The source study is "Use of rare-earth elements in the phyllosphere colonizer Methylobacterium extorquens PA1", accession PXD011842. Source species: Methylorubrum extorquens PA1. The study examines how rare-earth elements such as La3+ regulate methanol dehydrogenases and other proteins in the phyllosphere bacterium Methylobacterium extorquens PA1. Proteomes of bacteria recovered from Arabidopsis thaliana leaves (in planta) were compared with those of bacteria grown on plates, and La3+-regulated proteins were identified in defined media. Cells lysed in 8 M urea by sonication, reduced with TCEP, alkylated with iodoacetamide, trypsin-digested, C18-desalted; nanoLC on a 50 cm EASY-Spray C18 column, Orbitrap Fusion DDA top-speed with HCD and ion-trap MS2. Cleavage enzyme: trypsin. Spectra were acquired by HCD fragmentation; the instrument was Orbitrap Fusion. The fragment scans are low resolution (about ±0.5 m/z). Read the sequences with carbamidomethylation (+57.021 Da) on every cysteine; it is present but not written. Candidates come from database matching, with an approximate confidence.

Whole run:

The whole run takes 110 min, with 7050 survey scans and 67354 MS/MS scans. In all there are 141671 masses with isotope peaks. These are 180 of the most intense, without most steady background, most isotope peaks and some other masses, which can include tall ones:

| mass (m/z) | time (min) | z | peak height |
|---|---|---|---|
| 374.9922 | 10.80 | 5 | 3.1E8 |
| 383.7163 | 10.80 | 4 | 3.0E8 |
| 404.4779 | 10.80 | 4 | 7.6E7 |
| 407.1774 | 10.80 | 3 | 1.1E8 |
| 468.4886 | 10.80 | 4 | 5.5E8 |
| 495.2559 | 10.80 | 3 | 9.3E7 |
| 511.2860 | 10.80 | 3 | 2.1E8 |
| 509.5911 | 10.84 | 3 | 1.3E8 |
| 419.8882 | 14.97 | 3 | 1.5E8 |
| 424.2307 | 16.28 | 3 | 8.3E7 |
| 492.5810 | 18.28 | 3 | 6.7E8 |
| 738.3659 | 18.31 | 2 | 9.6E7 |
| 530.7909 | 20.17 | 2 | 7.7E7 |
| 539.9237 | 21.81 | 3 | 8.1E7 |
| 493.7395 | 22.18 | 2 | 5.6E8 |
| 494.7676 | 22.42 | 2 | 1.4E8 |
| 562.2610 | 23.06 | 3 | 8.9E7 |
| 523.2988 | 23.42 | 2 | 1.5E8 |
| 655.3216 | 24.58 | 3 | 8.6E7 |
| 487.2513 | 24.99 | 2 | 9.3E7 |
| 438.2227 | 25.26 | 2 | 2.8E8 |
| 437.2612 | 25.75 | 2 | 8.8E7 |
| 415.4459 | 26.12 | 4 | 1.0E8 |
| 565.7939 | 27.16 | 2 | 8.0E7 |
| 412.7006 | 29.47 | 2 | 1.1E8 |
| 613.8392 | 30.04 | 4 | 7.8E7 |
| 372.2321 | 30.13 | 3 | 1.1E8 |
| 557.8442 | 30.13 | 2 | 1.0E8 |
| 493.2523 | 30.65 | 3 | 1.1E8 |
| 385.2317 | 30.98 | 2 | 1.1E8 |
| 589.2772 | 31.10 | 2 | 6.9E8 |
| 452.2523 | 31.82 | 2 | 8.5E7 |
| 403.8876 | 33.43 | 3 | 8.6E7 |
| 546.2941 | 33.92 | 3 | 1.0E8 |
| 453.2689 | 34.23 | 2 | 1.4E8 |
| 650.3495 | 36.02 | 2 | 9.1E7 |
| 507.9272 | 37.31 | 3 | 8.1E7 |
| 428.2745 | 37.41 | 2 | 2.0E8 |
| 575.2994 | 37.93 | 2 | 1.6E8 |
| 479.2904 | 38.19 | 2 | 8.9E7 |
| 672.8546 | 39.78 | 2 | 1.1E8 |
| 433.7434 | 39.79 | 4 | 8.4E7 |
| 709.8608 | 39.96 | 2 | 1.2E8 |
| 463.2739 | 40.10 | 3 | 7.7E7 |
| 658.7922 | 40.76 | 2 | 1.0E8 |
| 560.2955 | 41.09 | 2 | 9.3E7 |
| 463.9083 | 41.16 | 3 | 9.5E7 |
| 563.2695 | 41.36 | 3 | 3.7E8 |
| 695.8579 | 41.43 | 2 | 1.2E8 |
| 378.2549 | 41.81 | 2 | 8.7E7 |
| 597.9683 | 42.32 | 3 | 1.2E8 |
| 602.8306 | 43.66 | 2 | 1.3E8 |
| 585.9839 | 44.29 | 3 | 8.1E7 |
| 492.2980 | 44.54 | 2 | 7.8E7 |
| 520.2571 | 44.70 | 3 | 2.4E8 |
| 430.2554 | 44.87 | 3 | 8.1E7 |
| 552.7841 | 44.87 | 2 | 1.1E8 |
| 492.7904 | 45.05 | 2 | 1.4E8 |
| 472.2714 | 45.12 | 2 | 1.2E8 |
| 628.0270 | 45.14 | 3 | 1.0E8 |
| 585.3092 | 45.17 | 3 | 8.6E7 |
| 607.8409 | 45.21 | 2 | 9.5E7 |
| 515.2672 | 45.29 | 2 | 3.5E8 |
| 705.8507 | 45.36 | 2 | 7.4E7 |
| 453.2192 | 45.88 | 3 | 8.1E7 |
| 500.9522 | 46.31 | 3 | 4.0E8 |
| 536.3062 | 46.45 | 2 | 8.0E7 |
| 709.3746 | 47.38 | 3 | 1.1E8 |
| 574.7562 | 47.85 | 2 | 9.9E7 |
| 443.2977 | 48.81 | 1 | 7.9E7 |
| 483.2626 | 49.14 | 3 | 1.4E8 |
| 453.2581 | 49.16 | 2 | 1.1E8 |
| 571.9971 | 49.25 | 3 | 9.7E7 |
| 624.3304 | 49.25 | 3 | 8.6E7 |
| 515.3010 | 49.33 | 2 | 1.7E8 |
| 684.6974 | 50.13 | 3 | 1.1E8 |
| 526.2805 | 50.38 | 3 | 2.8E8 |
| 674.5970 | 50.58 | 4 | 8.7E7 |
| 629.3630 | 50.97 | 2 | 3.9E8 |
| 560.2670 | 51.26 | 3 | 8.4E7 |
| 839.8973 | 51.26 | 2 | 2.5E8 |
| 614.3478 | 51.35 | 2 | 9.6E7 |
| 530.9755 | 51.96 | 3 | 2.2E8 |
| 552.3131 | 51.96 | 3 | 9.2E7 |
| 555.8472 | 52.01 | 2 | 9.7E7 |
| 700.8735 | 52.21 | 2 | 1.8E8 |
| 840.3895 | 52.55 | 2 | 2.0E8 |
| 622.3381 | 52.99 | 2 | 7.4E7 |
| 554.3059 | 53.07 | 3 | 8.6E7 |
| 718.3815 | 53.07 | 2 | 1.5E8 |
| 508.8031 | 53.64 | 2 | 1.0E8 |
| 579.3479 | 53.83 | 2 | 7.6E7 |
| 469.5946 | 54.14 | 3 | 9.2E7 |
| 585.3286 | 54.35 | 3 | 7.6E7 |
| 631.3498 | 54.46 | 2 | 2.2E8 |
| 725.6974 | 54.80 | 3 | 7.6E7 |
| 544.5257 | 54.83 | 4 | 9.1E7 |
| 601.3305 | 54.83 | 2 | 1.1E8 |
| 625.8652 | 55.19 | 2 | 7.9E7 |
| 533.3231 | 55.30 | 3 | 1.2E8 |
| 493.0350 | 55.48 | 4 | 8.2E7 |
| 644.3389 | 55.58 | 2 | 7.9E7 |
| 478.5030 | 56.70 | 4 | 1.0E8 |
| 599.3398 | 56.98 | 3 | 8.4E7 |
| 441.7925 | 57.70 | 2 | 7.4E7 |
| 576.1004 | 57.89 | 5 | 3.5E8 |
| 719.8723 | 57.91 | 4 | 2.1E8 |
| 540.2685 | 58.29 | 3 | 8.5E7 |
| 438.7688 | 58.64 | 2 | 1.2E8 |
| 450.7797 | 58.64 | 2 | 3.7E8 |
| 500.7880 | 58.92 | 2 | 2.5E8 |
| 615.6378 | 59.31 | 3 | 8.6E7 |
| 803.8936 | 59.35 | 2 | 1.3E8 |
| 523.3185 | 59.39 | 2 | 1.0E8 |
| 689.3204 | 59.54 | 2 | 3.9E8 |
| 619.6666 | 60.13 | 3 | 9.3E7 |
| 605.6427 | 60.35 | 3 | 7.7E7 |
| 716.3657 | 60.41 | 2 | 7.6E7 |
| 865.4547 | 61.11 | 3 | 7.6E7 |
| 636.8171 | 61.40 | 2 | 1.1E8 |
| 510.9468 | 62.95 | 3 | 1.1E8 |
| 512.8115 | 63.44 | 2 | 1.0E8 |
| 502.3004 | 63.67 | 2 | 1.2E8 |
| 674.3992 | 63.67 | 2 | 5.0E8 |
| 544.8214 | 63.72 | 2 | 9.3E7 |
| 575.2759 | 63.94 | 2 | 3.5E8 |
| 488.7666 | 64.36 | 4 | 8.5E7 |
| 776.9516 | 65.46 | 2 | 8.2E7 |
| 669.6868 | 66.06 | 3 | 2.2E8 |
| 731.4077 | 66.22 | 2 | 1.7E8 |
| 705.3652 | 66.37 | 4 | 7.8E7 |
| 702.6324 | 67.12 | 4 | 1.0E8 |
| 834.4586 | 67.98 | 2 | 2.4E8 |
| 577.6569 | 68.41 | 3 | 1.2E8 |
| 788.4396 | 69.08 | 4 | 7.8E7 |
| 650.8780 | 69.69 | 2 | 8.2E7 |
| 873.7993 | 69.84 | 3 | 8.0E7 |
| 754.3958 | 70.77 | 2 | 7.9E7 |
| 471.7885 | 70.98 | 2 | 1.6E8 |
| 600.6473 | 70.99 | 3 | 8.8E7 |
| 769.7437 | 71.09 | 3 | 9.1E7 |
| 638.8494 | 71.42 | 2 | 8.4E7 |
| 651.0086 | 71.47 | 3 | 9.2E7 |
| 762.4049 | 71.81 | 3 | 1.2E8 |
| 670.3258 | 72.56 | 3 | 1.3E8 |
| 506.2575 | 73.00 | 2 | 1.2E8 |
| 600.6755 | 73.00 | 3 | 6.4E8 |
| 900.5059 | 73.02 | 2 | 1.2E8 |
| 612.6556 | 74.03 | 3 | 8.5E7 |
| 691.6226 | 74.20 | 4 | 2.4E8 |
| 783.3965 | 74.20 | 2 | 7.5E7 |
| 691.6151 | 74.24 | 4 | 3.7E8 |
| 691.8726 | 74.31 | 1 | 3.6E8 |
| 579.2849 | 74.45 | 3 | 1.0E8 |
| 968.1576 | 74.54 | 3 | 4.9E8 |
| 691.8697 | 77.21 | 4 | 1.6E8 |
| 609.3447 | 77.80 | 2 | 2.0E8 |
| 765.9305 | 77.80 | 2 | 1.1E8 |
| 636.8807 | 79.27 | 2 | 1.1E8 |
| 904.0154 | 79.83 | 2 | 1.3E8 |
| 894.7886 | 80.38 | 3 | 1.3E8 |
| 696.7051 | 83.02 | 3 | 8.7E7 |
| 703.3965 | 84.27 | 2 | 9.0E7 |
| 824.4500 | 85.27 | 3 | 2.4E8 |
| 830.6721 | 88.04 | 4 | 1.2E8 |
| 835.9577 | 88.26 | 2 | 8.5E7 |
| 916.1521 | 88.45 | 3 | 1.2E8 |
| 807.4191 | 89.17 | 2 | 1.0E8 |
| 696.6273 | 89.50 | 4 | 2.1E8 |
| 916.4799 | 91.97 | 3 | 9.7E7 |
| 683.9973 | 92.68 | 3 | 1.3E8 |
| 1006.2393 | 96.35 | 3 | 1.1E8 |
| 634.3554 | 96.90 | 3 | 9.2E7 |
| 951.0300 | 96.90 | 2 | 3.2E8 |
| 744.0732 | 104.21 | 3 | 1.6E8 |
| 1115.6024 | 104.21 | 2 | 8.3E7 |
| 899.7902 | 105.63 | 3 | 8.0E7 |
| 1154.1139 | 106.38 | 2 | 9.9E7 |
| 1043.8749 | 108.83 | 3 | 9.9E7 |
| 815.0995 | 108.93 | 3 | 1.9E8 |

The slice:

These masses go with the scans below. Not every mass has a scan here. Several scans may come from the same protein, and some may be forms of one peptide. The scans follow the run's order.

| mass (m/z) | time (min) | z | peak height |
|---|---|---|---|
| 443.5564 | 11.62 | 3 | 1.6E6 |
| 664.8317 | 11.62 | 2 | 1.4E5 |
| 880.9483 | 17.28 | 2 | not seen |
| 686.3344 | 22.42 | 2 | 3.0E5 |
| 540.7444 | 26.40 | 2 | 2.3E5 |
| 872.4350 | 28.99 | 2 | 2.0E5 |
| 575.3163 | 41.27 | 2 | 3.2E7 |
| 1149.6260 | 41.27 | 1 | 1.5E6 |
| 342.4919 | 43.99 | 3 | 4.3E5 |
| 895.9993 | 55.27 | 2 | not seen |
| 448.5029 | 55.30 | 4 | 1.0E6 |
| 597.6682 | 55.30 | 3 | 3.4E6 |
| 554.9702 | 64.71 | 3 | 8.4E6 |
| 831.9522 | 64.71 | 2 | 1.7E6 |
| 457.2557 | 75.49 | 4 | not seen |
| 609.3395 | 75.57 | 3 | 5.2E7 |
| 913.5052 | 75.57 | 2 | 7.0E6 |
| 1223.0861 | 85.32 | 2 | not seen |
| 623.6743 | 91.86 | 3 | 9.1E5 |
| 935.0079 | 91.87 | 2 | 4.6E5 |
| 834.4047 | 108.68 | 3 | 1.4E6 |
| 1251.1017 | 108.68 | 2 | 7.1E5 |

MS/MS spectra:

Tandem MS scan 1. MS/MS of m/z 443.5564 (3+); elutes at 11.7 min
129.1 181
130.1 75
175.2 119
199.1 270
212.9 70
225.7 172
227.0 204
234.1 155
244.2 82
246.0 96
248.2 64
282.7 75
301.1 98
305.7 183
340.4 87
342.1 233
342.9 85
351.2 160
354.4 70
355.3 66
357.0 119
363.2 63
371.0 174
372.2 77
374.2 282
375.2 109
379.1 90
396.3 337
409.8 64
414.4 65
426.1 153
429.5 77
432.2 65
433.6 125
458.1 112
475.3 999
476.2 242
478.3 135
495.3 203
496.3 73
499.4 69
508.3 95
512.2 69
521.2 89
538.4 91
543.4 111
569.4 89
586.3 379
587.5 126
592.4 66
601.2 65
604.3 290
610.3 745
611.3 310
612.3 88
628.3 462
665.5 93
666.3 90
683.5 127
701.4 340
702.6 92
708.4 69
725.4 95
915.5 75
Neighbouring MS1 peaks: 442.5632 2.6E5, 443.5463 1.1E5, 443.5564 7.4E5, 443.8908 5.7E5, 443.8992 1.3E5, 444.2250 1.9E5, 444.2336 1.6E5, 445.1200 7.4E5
Annotation: y1 (175.2); y2 (246.0); y3 (374.2); y4 (475.3); y5 (604.3); y6 (701.4); y6^2+ (351.2); y8 (915.5); b3 (414.4); b5 (628.3); b6 (725.4); b6^2+ (363.2); b8^2+ (478.3); b3-H2O (396.3); b4-H2O (495.3); b5-H2O (610.3); b5-H2O^2+ (305.7); y4 isotope (476.2); b5-H2O isotope (611.3); y6 isotope (702.6)
Top candidate: EQRVDPETQAR [almost certain, 99%]

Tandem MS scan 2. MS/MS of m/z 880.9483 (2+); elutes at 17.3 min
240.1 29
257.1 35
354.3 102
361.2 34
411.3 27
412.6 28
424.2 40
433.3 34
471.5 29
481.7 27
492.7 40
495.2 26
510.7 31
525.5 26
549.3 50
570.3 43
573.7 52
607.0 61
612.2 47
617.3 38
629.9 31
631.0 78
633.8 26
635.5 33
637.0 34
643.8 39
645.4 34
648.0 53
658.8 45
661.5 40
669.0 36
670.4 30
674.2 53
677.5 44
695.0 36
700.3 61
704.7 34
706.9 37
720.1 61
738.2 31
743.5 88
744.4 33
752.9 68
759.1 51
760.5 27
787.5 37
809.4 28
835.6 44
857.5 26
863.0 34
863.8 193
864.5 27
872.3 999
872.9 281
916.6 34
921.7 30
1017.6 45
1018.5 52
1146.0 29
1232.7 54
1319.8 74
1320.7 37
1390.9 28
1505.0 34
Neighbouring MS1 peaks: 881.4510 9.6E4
Annotation: y3 (361.2); y7 (787.5); y8 (916.6); y11 (1232.7); y12 (1319.8); y13 (1390.9); b2-NH3 (240.1); b3-NH3 (354.3); b4-H2O (424.2); p-H2O^2+ (872.3); y12 isotope (1320.7)
Top candidate: QQNASSKTEANQLSVR [almost certain, 99%]

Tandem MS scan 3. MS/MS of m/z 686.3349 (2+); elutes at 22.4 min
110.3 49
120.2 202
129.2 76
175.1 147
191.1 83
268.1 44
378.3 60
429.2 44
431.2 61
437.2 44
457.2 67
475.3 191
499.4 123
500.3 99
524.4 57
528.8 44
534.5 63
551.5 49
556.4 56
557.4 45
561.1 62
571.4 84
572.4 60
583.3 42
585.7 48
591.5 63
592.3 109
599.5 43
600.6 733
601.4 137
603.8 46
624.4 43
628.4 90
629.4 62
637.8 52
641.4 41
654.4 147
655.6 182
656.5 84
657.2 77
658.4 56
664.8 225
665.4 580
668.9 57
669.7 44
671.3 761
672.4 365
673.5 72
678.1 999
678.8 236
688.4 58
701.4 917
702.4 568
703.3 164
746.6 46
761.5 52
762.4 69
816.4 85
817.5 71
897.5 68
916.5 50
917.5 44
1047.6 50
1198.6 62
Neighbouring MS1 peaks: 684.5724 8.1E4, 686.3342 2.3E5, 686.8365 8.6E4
Annotation: y1 (175.1); y4 (475.3); y6 (701.4); y7 (816.4); y10^2+ (600.6); b3 (457.2); b4 (556.4); b5 (671.3); b5-NH3 (654.4); a3 (429.2); b5 isotope (672.4)
Top candidate: (+43.01)-EQRVDPETQAR [about even, 40%]

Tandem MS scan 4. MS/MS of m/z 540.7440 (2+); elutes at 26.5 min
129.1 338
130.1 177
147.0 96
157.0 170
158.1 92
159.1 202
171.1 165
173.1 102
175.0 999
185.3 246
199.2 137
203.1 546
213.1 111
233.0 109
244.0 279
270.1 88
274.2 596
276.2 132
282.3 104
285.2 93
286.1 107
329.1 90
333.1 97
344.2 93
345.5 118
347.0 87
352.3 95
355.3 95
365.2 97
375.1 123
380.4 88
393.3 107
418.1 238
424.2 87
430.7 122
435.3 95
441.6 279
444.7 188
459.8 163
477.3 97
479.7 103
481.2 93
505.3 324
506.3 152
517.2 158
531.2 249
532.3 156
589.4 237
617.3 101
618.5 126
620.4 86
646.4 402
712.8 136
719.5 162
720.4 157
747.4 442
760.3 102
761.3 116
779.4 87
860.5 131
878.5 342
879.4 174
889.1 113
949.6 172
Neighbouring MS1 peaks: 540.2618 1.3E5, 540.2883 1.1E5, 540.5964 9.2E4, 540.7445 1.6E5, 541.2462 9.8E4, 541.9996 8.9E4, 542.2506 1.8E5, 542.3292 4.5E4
Annotation: y2 (274.2); y4 (517.2); y5 (646.4); y6 (747.4); y7 (878.5); y8 (949.6); b2 (203.1); b4 (435.3); y7-H2O (860.5); a2 or y1 (175.0); y7 isotope (879.4)
Top candidate: MAMTEQDVR [almost certain, 99%]

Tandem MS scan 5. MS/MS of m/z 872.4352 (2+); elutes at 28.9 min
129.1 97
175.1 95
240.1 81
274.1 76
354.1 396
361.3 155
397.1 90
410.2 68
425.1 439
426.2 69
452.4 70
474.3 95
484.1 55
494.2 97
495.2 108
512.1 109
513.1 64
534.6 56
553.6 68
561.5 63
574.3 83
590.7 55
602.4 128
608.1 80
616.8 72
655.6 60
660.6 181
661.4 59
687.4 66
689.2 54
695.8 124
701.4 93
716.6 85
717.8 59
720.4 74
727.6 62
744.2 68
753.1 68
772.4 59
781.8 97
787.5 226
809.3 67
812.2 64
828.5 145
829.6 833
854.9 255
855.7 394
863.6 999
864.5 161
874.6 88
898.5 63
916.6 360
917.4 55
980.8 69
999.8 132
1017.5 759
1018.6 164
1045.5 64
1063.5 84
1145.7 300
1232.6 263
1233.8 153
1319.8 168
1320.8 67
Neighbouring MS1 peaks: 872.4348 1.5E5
Relative to scan 2, this peptide measures about 17.03 Da lighter. Recurring here: scan 2's y3, y7, y8, y11 and y12.
Annotation: y1 (175.1); y2 (274.1); y3 (361.3); y4 (474.3); y5 (602.4); y6 (716.6); y7 (787.5); y8 (916.6); y9 (1017.5); y10 (1145.7); y11 (1232.6); y11^2+ (616.8); y12 (1319.8); y12^2+ (660.6); y13^2+ (695.8); y14^2+ (753.1); b2 (240.1); b3 (354.1); b4 (425.1); b5 (512.1); b8 (828.5); y8-H2O (898.5); b5-H2O (494.2); b5-NH3 (495.2); a4 (397.1); a5 (484.1); p-H2O^2+ (863.6); b4 isotope (426.2); y8 isotope (917.4); y9 isotope (1018.6); y11 isotope (1233.8); y12 isotope (1320.8)
Top candidate: (-17.03)-QQNASSKTEANQLSVR [almost certain, 99%]

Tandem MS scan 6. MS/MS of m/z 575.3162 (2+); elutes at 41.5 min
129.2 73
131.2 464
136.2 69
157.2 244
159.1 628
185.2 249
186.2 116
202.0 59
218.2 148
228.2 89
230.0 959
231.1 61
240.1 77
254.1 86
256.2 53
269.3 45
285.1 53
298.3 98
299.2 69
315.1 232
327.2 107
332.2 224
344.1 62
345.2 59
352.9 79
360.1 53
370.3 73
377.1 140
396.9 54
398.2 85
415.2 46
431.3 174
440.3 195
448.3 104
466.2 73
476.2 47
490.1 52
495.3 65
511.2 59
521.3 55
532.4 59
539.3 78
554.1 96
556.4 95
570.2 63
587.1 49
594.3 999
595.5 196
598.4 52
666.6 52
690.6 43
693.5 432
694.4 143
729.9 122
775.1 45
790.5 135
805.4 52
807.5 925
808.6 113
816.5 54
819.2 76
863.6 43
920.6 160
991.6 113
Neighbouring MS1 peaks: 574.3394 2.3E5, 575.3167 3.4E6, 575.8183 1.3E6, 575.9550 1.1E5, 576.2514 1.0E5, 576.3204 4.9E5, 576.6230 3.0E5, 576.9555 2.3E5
Annotation: y2 (218.2); y3 (332.2); y4 (431.3); y5 (594.3); y6 (693.5); y7 (807.5); y8 (920.6); y9 (991.6); b2 (159.1); b3 (230.0); b6 (556.4); b5-NH3 (440.3); b6-NH3 (539.3); a2 (131.2); y3-NH3 or a4 (315.1); a8 or y7-NH3 (790.5); Imm-Y (136.2); y5 isotope (595.5); y6 isotope (694.4); y7 isotope (808.6)
Top candidate: SAALNVYVNAK [almost certain, 99%]

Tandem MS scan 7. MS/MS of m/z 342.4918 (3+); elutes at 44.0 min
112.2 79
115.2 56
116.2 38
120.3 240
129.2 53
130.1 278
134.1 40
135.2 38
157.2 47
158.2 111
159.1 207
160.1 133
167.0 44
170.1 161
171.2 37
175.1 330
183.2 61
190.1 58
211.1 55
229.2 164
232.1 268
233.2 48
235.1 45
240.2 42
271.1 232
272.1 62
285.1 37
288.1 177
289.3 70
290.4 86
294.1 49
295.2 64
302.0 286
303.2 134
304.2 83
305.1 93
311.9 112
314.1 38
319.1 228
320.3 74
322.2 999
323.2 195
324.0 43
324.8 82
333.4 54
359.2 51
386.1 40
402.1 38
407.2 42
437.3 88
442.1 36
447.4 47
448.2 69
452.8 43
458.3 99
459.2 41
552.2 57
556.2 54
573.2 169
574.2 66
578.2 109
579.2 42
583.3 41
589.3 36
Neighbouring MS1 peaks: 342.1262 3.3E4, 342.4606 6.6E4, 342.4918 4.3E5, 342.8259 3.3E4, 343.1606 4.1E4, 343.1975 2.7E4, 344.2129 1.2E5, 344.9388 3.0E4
Annotation: y1 (175.1); y2 (322.2); y3 (437.3); y4 (552.2); b2 (288.1); b4 (589.3); y2-NH3 (305.1); b2-NH3 (271.1); Imm-F (120.3); Imm-W (159.1)
Top candidate: MRWDDFR [almost certain, 99%]

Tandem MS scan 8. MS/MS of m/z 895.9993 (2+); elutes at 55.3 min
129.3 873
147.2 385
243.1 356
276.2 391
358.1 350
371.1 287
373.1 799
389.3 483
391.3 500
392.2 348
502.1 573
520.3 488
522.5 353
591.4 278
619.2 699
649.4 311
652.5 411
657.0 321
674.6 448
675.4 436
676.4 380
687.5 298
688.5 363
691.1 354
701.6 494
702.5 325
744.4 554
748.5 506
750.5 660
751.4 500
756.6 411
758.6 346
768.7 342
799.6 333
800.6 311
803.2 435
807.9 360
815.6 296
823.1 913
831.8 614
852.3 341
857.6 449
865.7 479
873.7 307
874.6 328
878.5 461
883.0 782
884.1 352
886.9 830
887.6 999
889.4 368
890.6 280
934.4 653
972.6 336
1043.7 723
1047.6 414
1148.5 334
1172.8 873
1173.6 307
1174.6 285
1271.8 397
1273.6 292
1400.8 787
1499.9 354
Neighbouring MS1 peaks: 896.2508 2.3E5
Annotation: y1 (147.2); y2 (276.2); y3 (389.3); y6 (744.4); y7 (857.6); y8 (972.6); y9 (1043.7); y9^2+ (522.5); y10 (1172.8); y11 (1271.8); y12 (1400.8); y13 (1499.9); y13^2+ (750.5); b3 (391.3); b4 (520.3); b6 (748.5); b8 (934.4); b9 (1047.6); y3-H2O (371.1); a5 (591.4); p-H2O^2+ (886.9); y10 isotope (1173.6)
Top candidate: KYVEVEADLKQVLEK [almost certain, 99%]

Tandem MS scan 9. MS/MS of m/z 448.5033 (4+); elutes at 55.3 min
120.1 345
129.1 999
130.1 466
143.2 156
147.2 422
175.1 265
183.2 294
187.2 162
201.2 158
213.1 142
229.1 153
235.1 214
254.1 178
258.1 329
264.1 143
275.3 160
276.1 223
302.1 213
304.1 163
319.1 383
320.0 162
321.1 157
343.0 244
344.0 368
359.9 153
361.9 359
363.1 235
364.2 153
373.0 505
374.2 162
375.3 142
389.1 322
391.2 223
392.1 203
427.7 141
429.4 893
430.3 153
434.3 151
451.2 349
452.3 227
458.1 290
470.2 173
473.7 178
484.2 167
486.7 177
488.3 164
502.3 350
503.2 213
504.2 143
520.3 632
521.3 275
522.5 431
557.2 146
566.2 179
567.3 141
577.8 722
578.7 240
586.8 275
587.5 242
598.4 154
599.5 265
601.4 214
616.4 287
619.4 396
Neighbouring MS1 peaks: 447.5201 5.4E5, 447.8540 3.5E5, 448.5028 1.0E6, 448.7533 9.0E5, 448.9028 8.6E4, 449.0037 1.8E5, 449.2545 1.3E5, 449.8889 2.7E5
Same neutral mass as scan 8, at another charge and at about the same time. Shared peaks include scan 8's b4, y1, y2 and y9^2+.
Annotation: y1 (147.2); y2 (276.1); y4 (488.3); y5 (616.4); y7^2+ (429.4); y9^2+ (522.5); y10^2+ (586.8); b4 (520.3); b5 (619.4); y1-H2O (129.1); y5-H2O (598.4); b4-H2O (502.3); b5-H2O (601.4); b4 isotope (521.3)
Top candidate: KYVEVEADLKQVLEK [almost certain, 99%]

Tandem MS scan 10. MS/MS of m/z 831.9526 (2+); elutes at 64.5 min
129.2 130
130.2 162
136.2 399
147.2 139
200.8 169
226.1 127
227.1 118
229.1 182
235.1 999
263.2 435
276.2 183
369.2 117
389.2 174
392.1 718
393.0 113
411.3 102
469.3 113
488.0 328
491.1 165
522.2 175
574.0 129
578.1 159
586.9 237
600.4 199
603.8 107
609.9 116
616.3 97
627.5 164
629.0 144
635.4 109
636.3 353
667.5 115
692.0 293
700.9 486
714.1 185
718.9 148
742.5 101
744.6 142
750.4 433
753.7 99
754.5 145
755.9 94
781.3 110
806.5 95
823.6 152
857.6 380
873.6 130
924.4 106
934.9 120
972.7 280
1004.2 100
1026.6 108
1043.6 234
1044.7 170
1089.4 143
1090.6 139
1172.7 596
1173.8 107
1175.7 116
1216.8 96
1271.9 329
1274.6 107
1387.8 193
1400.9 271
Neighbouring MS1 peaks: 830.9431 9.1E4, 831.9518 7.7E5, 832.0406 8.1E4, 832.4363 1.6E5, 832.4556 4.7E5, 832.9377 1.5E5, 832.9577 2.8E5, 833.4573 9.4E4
Relative to scan 8, the neutral mass is about 128.09 Da lighter. Shared peaks include that scan's y6, y7, y8, y9, y10, y11, y12 and y13^2+. Moved by the same mass: that scan's b3 to 263.2 (b2 here), b4 to 392.1 (b3 here), b8 to 806.5 (b7 here).
Annotation: y1 (147.2); y2 (276.2); y3 (389.2); y5 (616.3); y6 (744.6); y7 (857.6); y8 (972.7); y9 (1043.6); y10 (1172.7); y10^2+ (586.9); y11 (1271.9); y11^2+ (636.3); y12 (1400.9); y12^2+ (700.9); y13^2+ (750.4); b2 (263.2); b3 (392.1); b4 (491.1); b7 (806.5); b10 (1175.7); b11 (1274.6); b12 (1387.8); y1-H2O (129.2); y1-NH3 (130.2); y9-NH3 (1026.6); a2 (235.1); b3 isotope (393.0); y9 isotope (1044.7); y10 isotope (1173.8)
Top candidate: YVEVEADLKQVLEK [almost certain, 99%]

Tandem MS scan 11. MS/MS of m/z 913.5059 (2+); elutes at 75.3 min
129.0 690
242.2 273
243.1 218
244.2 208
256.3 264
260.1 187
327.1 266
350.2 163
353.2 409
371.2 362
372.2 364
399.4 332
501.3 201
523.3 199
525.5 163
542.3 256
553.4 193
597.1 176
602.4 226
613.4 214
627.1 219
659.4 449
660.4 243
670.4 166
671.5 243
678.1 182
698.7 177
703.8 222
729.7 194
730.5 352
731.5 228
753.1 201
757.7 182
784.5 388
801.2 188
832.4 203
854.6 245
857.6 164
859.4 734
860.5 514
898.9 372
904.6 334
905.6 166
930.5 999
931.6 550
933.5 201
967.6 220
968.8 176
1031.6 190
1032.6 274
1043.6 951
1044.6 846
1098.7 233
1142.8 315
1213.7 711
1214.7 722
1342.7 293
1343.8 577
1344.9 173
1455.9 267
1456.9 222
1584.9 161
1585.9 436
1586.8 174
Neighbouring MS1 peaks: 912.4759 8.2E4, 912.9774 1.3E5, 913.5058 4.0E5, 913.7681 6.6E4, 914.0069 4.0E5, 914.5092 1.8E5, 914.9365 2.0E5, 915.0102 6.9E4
Annotation: y5 (602.4); y6 (659.4); y7 (730.5); y8 (859.4); y9 (930.5); y10 (1043.6); y12 (1213.7); y13 (1342.7); y14 (1455.9); y15 (1584.9); b2 (242.2); b3 (371.2); b5 (613.4); b6 (670.4); b9 (967.6); b3-H2O (353.2); p-H2O^2+ (904.6); y6 isotope (660.4); y8 isotope (860.5); y9 isotope (931.6); y14 isotope (1456.9)
Top candidate: LKELEGLLAEAGALNER [almost certain, 99%]

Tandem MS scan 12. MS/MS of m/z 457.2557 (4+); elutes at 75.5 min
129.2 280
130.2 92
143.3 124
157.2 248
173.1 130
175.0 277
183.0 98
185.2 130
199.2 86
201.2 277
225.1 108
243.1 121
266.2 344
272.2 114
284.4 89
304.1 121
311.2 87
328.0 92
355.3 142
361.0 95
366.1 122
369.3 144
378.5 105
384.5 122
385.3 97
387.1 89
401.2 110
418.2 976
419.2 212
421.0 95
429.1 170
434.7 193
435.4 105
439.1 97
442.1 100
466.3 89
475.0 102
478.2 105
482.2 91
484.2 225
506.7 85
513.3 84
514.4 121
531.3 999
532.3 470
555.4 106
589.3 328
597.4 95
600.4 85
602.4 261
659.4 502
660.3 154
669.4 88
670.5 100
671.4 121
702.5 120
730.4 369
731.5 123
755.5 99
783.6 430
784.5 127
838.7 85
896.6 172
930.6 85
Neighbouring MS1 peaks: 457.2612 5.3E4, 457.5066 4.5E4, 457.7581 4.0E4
Same neutral mass as scan 11, at another charge and at about the same time. Recurring here: scan 11's y5, y6, y7 and y9.
Annotation: y1 (175.0); y2 (304.1); y3 (418.2); y4 (531.3); y4^2+ (266.2); y5 (602.4); y6 (659.4); y7 (730.4); y9 (930.6); b7 (783.6); b8 (896.6); y1-H2O (157.2); y3-NH3 (401.2); a7 (755.5); b9^2+ or b4 (484.2); y4-H2O or y10-H2O^2+ (513.3); y3 isotope (419.2); y4 isotope (532.3); y6 isotope (660.3); y7 isotope (731.5); b7 isotope (784.5)
Top candidate: LKELEGLLAEAGALNER [almost certain, 99%]

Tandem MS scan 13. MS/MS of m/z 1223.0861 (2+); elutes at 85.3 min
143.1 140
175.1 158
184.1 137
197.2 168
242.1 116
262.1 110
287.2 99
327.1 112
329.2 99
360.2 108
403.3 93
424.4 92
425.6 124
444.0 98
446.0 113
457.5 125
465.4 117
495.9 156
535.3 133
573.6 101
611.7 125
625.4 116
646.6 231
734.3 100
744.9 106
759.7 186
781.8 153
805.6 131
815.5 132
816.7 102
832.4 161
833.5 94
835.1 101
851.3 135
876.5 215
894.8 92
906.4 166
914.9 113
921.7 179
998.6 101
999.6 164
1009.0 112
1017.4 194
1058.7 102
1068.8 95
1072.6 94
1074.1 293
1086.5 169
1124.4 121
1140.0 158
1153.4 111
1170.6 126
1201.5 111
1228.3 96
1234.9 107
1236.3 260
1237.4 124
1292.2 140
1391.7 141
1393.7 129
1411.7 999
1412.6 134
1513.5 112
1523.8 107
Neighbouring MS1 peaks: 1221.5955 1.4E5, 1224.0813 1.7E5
Annotation: y1 (175.1); y2 (262.1); y5 (625.4); y9 (999.6); y10 (1086.5); y11 (1201.5); y13 (1411.7); b6 (573.6); b9 (906.4); y13-H2O (1393.7); b10-NH3 (1017.4); a4 (327.1); y13 isotope (1412.6)
Top candidate: LLAGAFGEFQPLDSGTSEEAYSR [almost certain, 99%]

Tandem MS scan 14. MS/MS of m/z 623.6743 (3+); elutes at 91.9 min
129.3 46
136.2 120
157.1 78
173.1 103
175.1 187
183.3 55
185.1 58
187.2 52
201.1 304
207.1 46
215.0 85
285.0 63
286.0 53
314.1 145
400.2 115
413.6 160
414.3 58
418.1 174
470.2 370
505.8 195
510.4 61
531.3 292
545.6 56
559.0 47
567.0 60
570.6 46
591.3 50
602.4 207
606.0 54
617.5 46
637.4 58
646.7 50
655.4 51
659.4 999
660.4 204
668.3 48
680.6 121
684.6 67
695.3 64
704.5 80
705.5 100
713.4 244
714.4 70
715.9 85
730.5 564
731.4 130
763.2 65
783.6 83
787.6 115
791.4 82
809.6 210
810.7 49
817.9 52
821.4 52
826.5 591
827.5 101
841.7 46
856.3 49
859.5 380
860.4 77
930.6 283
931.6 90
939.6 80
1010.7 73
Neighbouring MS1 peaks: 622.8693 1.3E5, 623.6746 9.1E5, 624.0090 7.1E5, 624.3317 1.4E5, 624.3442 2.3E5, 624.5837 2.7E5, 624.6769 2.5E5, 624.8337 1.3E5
Relative to scan 11, the neutral mass is about 43.00 Da heavier. Shared peaks include scan 11's y5, y6, y7, y8 and y9. Shifted by that mass: that scan's b3 to 414.3, b6 to 713.4, b9 to 1010.7.
Annotation: y1 (175.1); y3 (418.1); y4 (531.3); y5 (602.4); y6 (659.4); y7 (730.5); y8 (859.5); y9 (930.6); b3 (414.3); b6 (713.4); b7 (826.5); b8 (939.6); b8^2+ (470.2); b9 (1010.7); b9^2+ (505.8); b11^2+ (606.0); b15^2+ (783.6); y3-H2O (400.2); b4-NH3 (510.4); b6-H2O (695.3); y6 isotope (660.4); b6 isotope (714.4); y7 isotope (731.4); b7 isotope (827.5); y8 isotope (860.4); y9 isotope (931.6)
Top candidate: (+43.01)-LKELEGLLAEAGALNER [highly likely, 85%]

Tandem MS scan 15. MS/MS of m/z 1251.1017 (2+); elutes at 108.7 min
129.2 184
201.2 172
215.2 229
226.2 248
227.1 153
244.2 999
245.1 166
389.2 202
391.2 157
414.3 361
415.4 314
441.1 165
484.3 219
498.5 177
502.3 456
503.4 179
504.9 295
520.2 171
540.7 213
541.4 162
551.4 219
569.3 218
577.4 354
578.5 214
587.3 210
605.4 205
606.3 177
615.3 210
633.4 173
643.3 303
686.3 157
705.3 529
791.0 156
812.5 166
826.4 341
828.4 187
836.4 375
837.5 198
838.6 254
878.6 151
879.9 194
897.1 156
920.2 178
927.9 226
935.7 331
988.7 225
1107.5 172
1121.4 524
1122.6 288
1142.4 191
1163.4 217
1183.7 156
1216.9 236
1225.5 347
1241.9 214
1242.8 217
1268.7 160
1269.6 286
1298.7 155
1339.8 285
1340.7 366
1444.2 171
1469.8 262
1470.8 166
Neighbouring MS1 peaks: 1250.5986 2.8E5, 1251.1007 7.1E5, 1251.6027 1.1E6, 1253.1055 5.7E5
Annotation: y2 (244.2); y4 (414.3); y5 (577.4); y7 (705.3); y8 (836.4); y9 (935.7); y11 (1121.4); y12 (1268.7); y13 (1339.8); b2 (215.2); b5 (520.2); b6 (633.4); y2-H2O (226.2); b5-H2O (502.3); b6-H2O (615.3); b7-H2O (686.3); a6 (605.4); p-H2O^2+ (1241.9); b5-H2O isotope (503.4); y8 isotope (837.5)
Top candidate: TLTGM(+15.99)IADDVEAFDAVMGAYGLPK [almost certain, 99%]

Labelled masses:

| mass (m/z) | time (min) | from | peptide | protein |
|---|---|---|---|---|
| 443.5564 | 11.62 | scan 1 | EQRVDPETQAR | Zinc metallopeptidase (A0A1P8QPA7) |
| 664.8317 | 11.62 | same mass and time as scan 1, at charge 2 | EQRVDPETQAR | Zinc metallopeptidase (A0A1P8QPA7) |
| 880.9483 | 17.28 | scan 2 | QQNASSKTEANQLSVR | Zinc metallopeptidase (A0A1P8QPA7) |
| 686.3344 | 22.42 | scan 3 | (+43.01)-EQRVDPETQAR (only a guess) | Zinc metallopeptidase (A0A1P8QPA7), if the peptide is right |
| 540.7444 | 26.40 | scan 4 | MAMTEQDVR | trmJ |
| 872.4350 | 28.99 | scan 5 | (-17.03)-QQNASSKTEANQLSVR | Zinc metallopeptidase (A0A1P8QPA7) |
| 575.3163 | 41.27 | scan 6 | SAALNVYVNAK | Methenyltetrahydrofolate cyclohydrolase (A0A1S1P9A3) |
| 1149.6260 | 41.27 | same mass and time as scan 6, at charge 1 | SAALNVYVNAK | Methenyltetrahydrofolate cyclohydrolase (A0A1S1P9A3) |
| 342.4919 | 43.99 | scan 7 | MRWDDFR | Zinc metallopeptidase (A0A1P8QPA7) |
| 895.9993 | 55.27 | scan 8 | KYVEVEADLKQVLEK | Methenyltetrahydrofolate cyclohydrolase (A0A1S1P9A3) |
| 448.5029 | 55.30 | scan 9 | KYVEVEADLKQVLEK | Methenyltetrahydrofolate cyclohydrolase (A0A1S1P9A3) |
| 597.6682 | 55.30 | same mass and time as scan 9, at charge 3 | KYVEVEADLKQVLEK | Methenyltetrahydrofolate cyclohydrolase (A0A1S1P9A3) |
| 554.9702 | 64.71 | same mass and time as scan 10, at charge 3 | YVEVEADLKQVLEK | Methenyltetrahydrofolate cyclohydrolase (A0A1S1P9A3) |
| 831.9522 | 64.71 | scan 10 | YVEVEADLKQVLEK | Methenyltetrahydrofolate cyclohydrolase (A0A1S1P9A3) |
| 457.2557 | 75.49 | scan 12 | LKELEGLLAEAGALNER | Methenyltetrahydrofolate cyclohydrolase (A0A1S1P9A3) |
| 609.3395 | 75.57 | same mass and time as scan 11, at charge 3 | LKELEGLLAEAGALNER | Methenyltetrahydrofolate cyclohydrolase (A0A1S1P9A3) |
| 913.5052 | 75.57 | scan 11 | LKELEGLLAEAGALNER | Methenyltetrahydrofolate cyclohydrolase (A0A1S1P9A3) |
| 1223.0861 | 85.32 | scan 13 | LLAGAFGEFQPLDSGTSEEAYSR | Flagellar motor protein MotB (Modular protein) (A0A2N9ARY2) |
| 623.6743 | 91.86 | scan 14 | (+43.01)-LKELEGLLAEAGALNER | Methenyltetrahydrofolate cyclohydrolase (A0A1S1P9A3) |
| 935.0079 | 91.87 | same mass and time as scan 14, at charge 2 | (+43.01)-LKELEGLLAEAGALNER | Methenyltetrahydrofolate cyclohydrolase (A0A1S1P9A3) |
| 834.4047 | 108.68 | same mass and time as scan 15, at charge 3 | TLTGM(+15.99)IADDVEAFDAVMGAYGLPK | Methenyltetrahydrofolate cyclohydrolase (A0A1S1P9A3) |
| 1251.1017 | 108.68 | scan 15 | TLTGM(+15.99)IADDVEAFDAVMGAYGLPK | Methenyltetrahydrofolate cyclohydrolase (A0A1S1P9A3) |

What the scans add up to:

- Scans 1, 2, 5 and 7: 3 peptides of Zinc metallopeptidase (KEC54_23785, A0A1P8QPA7, Methylorubrum extorquens). These scans cover residues 1-7, 70-80 and 198-213 of its 301 residues. Scan 3 may belong here too.
- Scans 6, 8, 9, 10, 11, 12, 14 and 15: 5 peptides of Methenyltetrahydrofolate cyclohydrolase (BK022_03810, A0A1S1P9A3, Methylorubrum extorquens). These scans cover residues 50-64, 71-94, 160-170 and 182-198 of its 208 residues.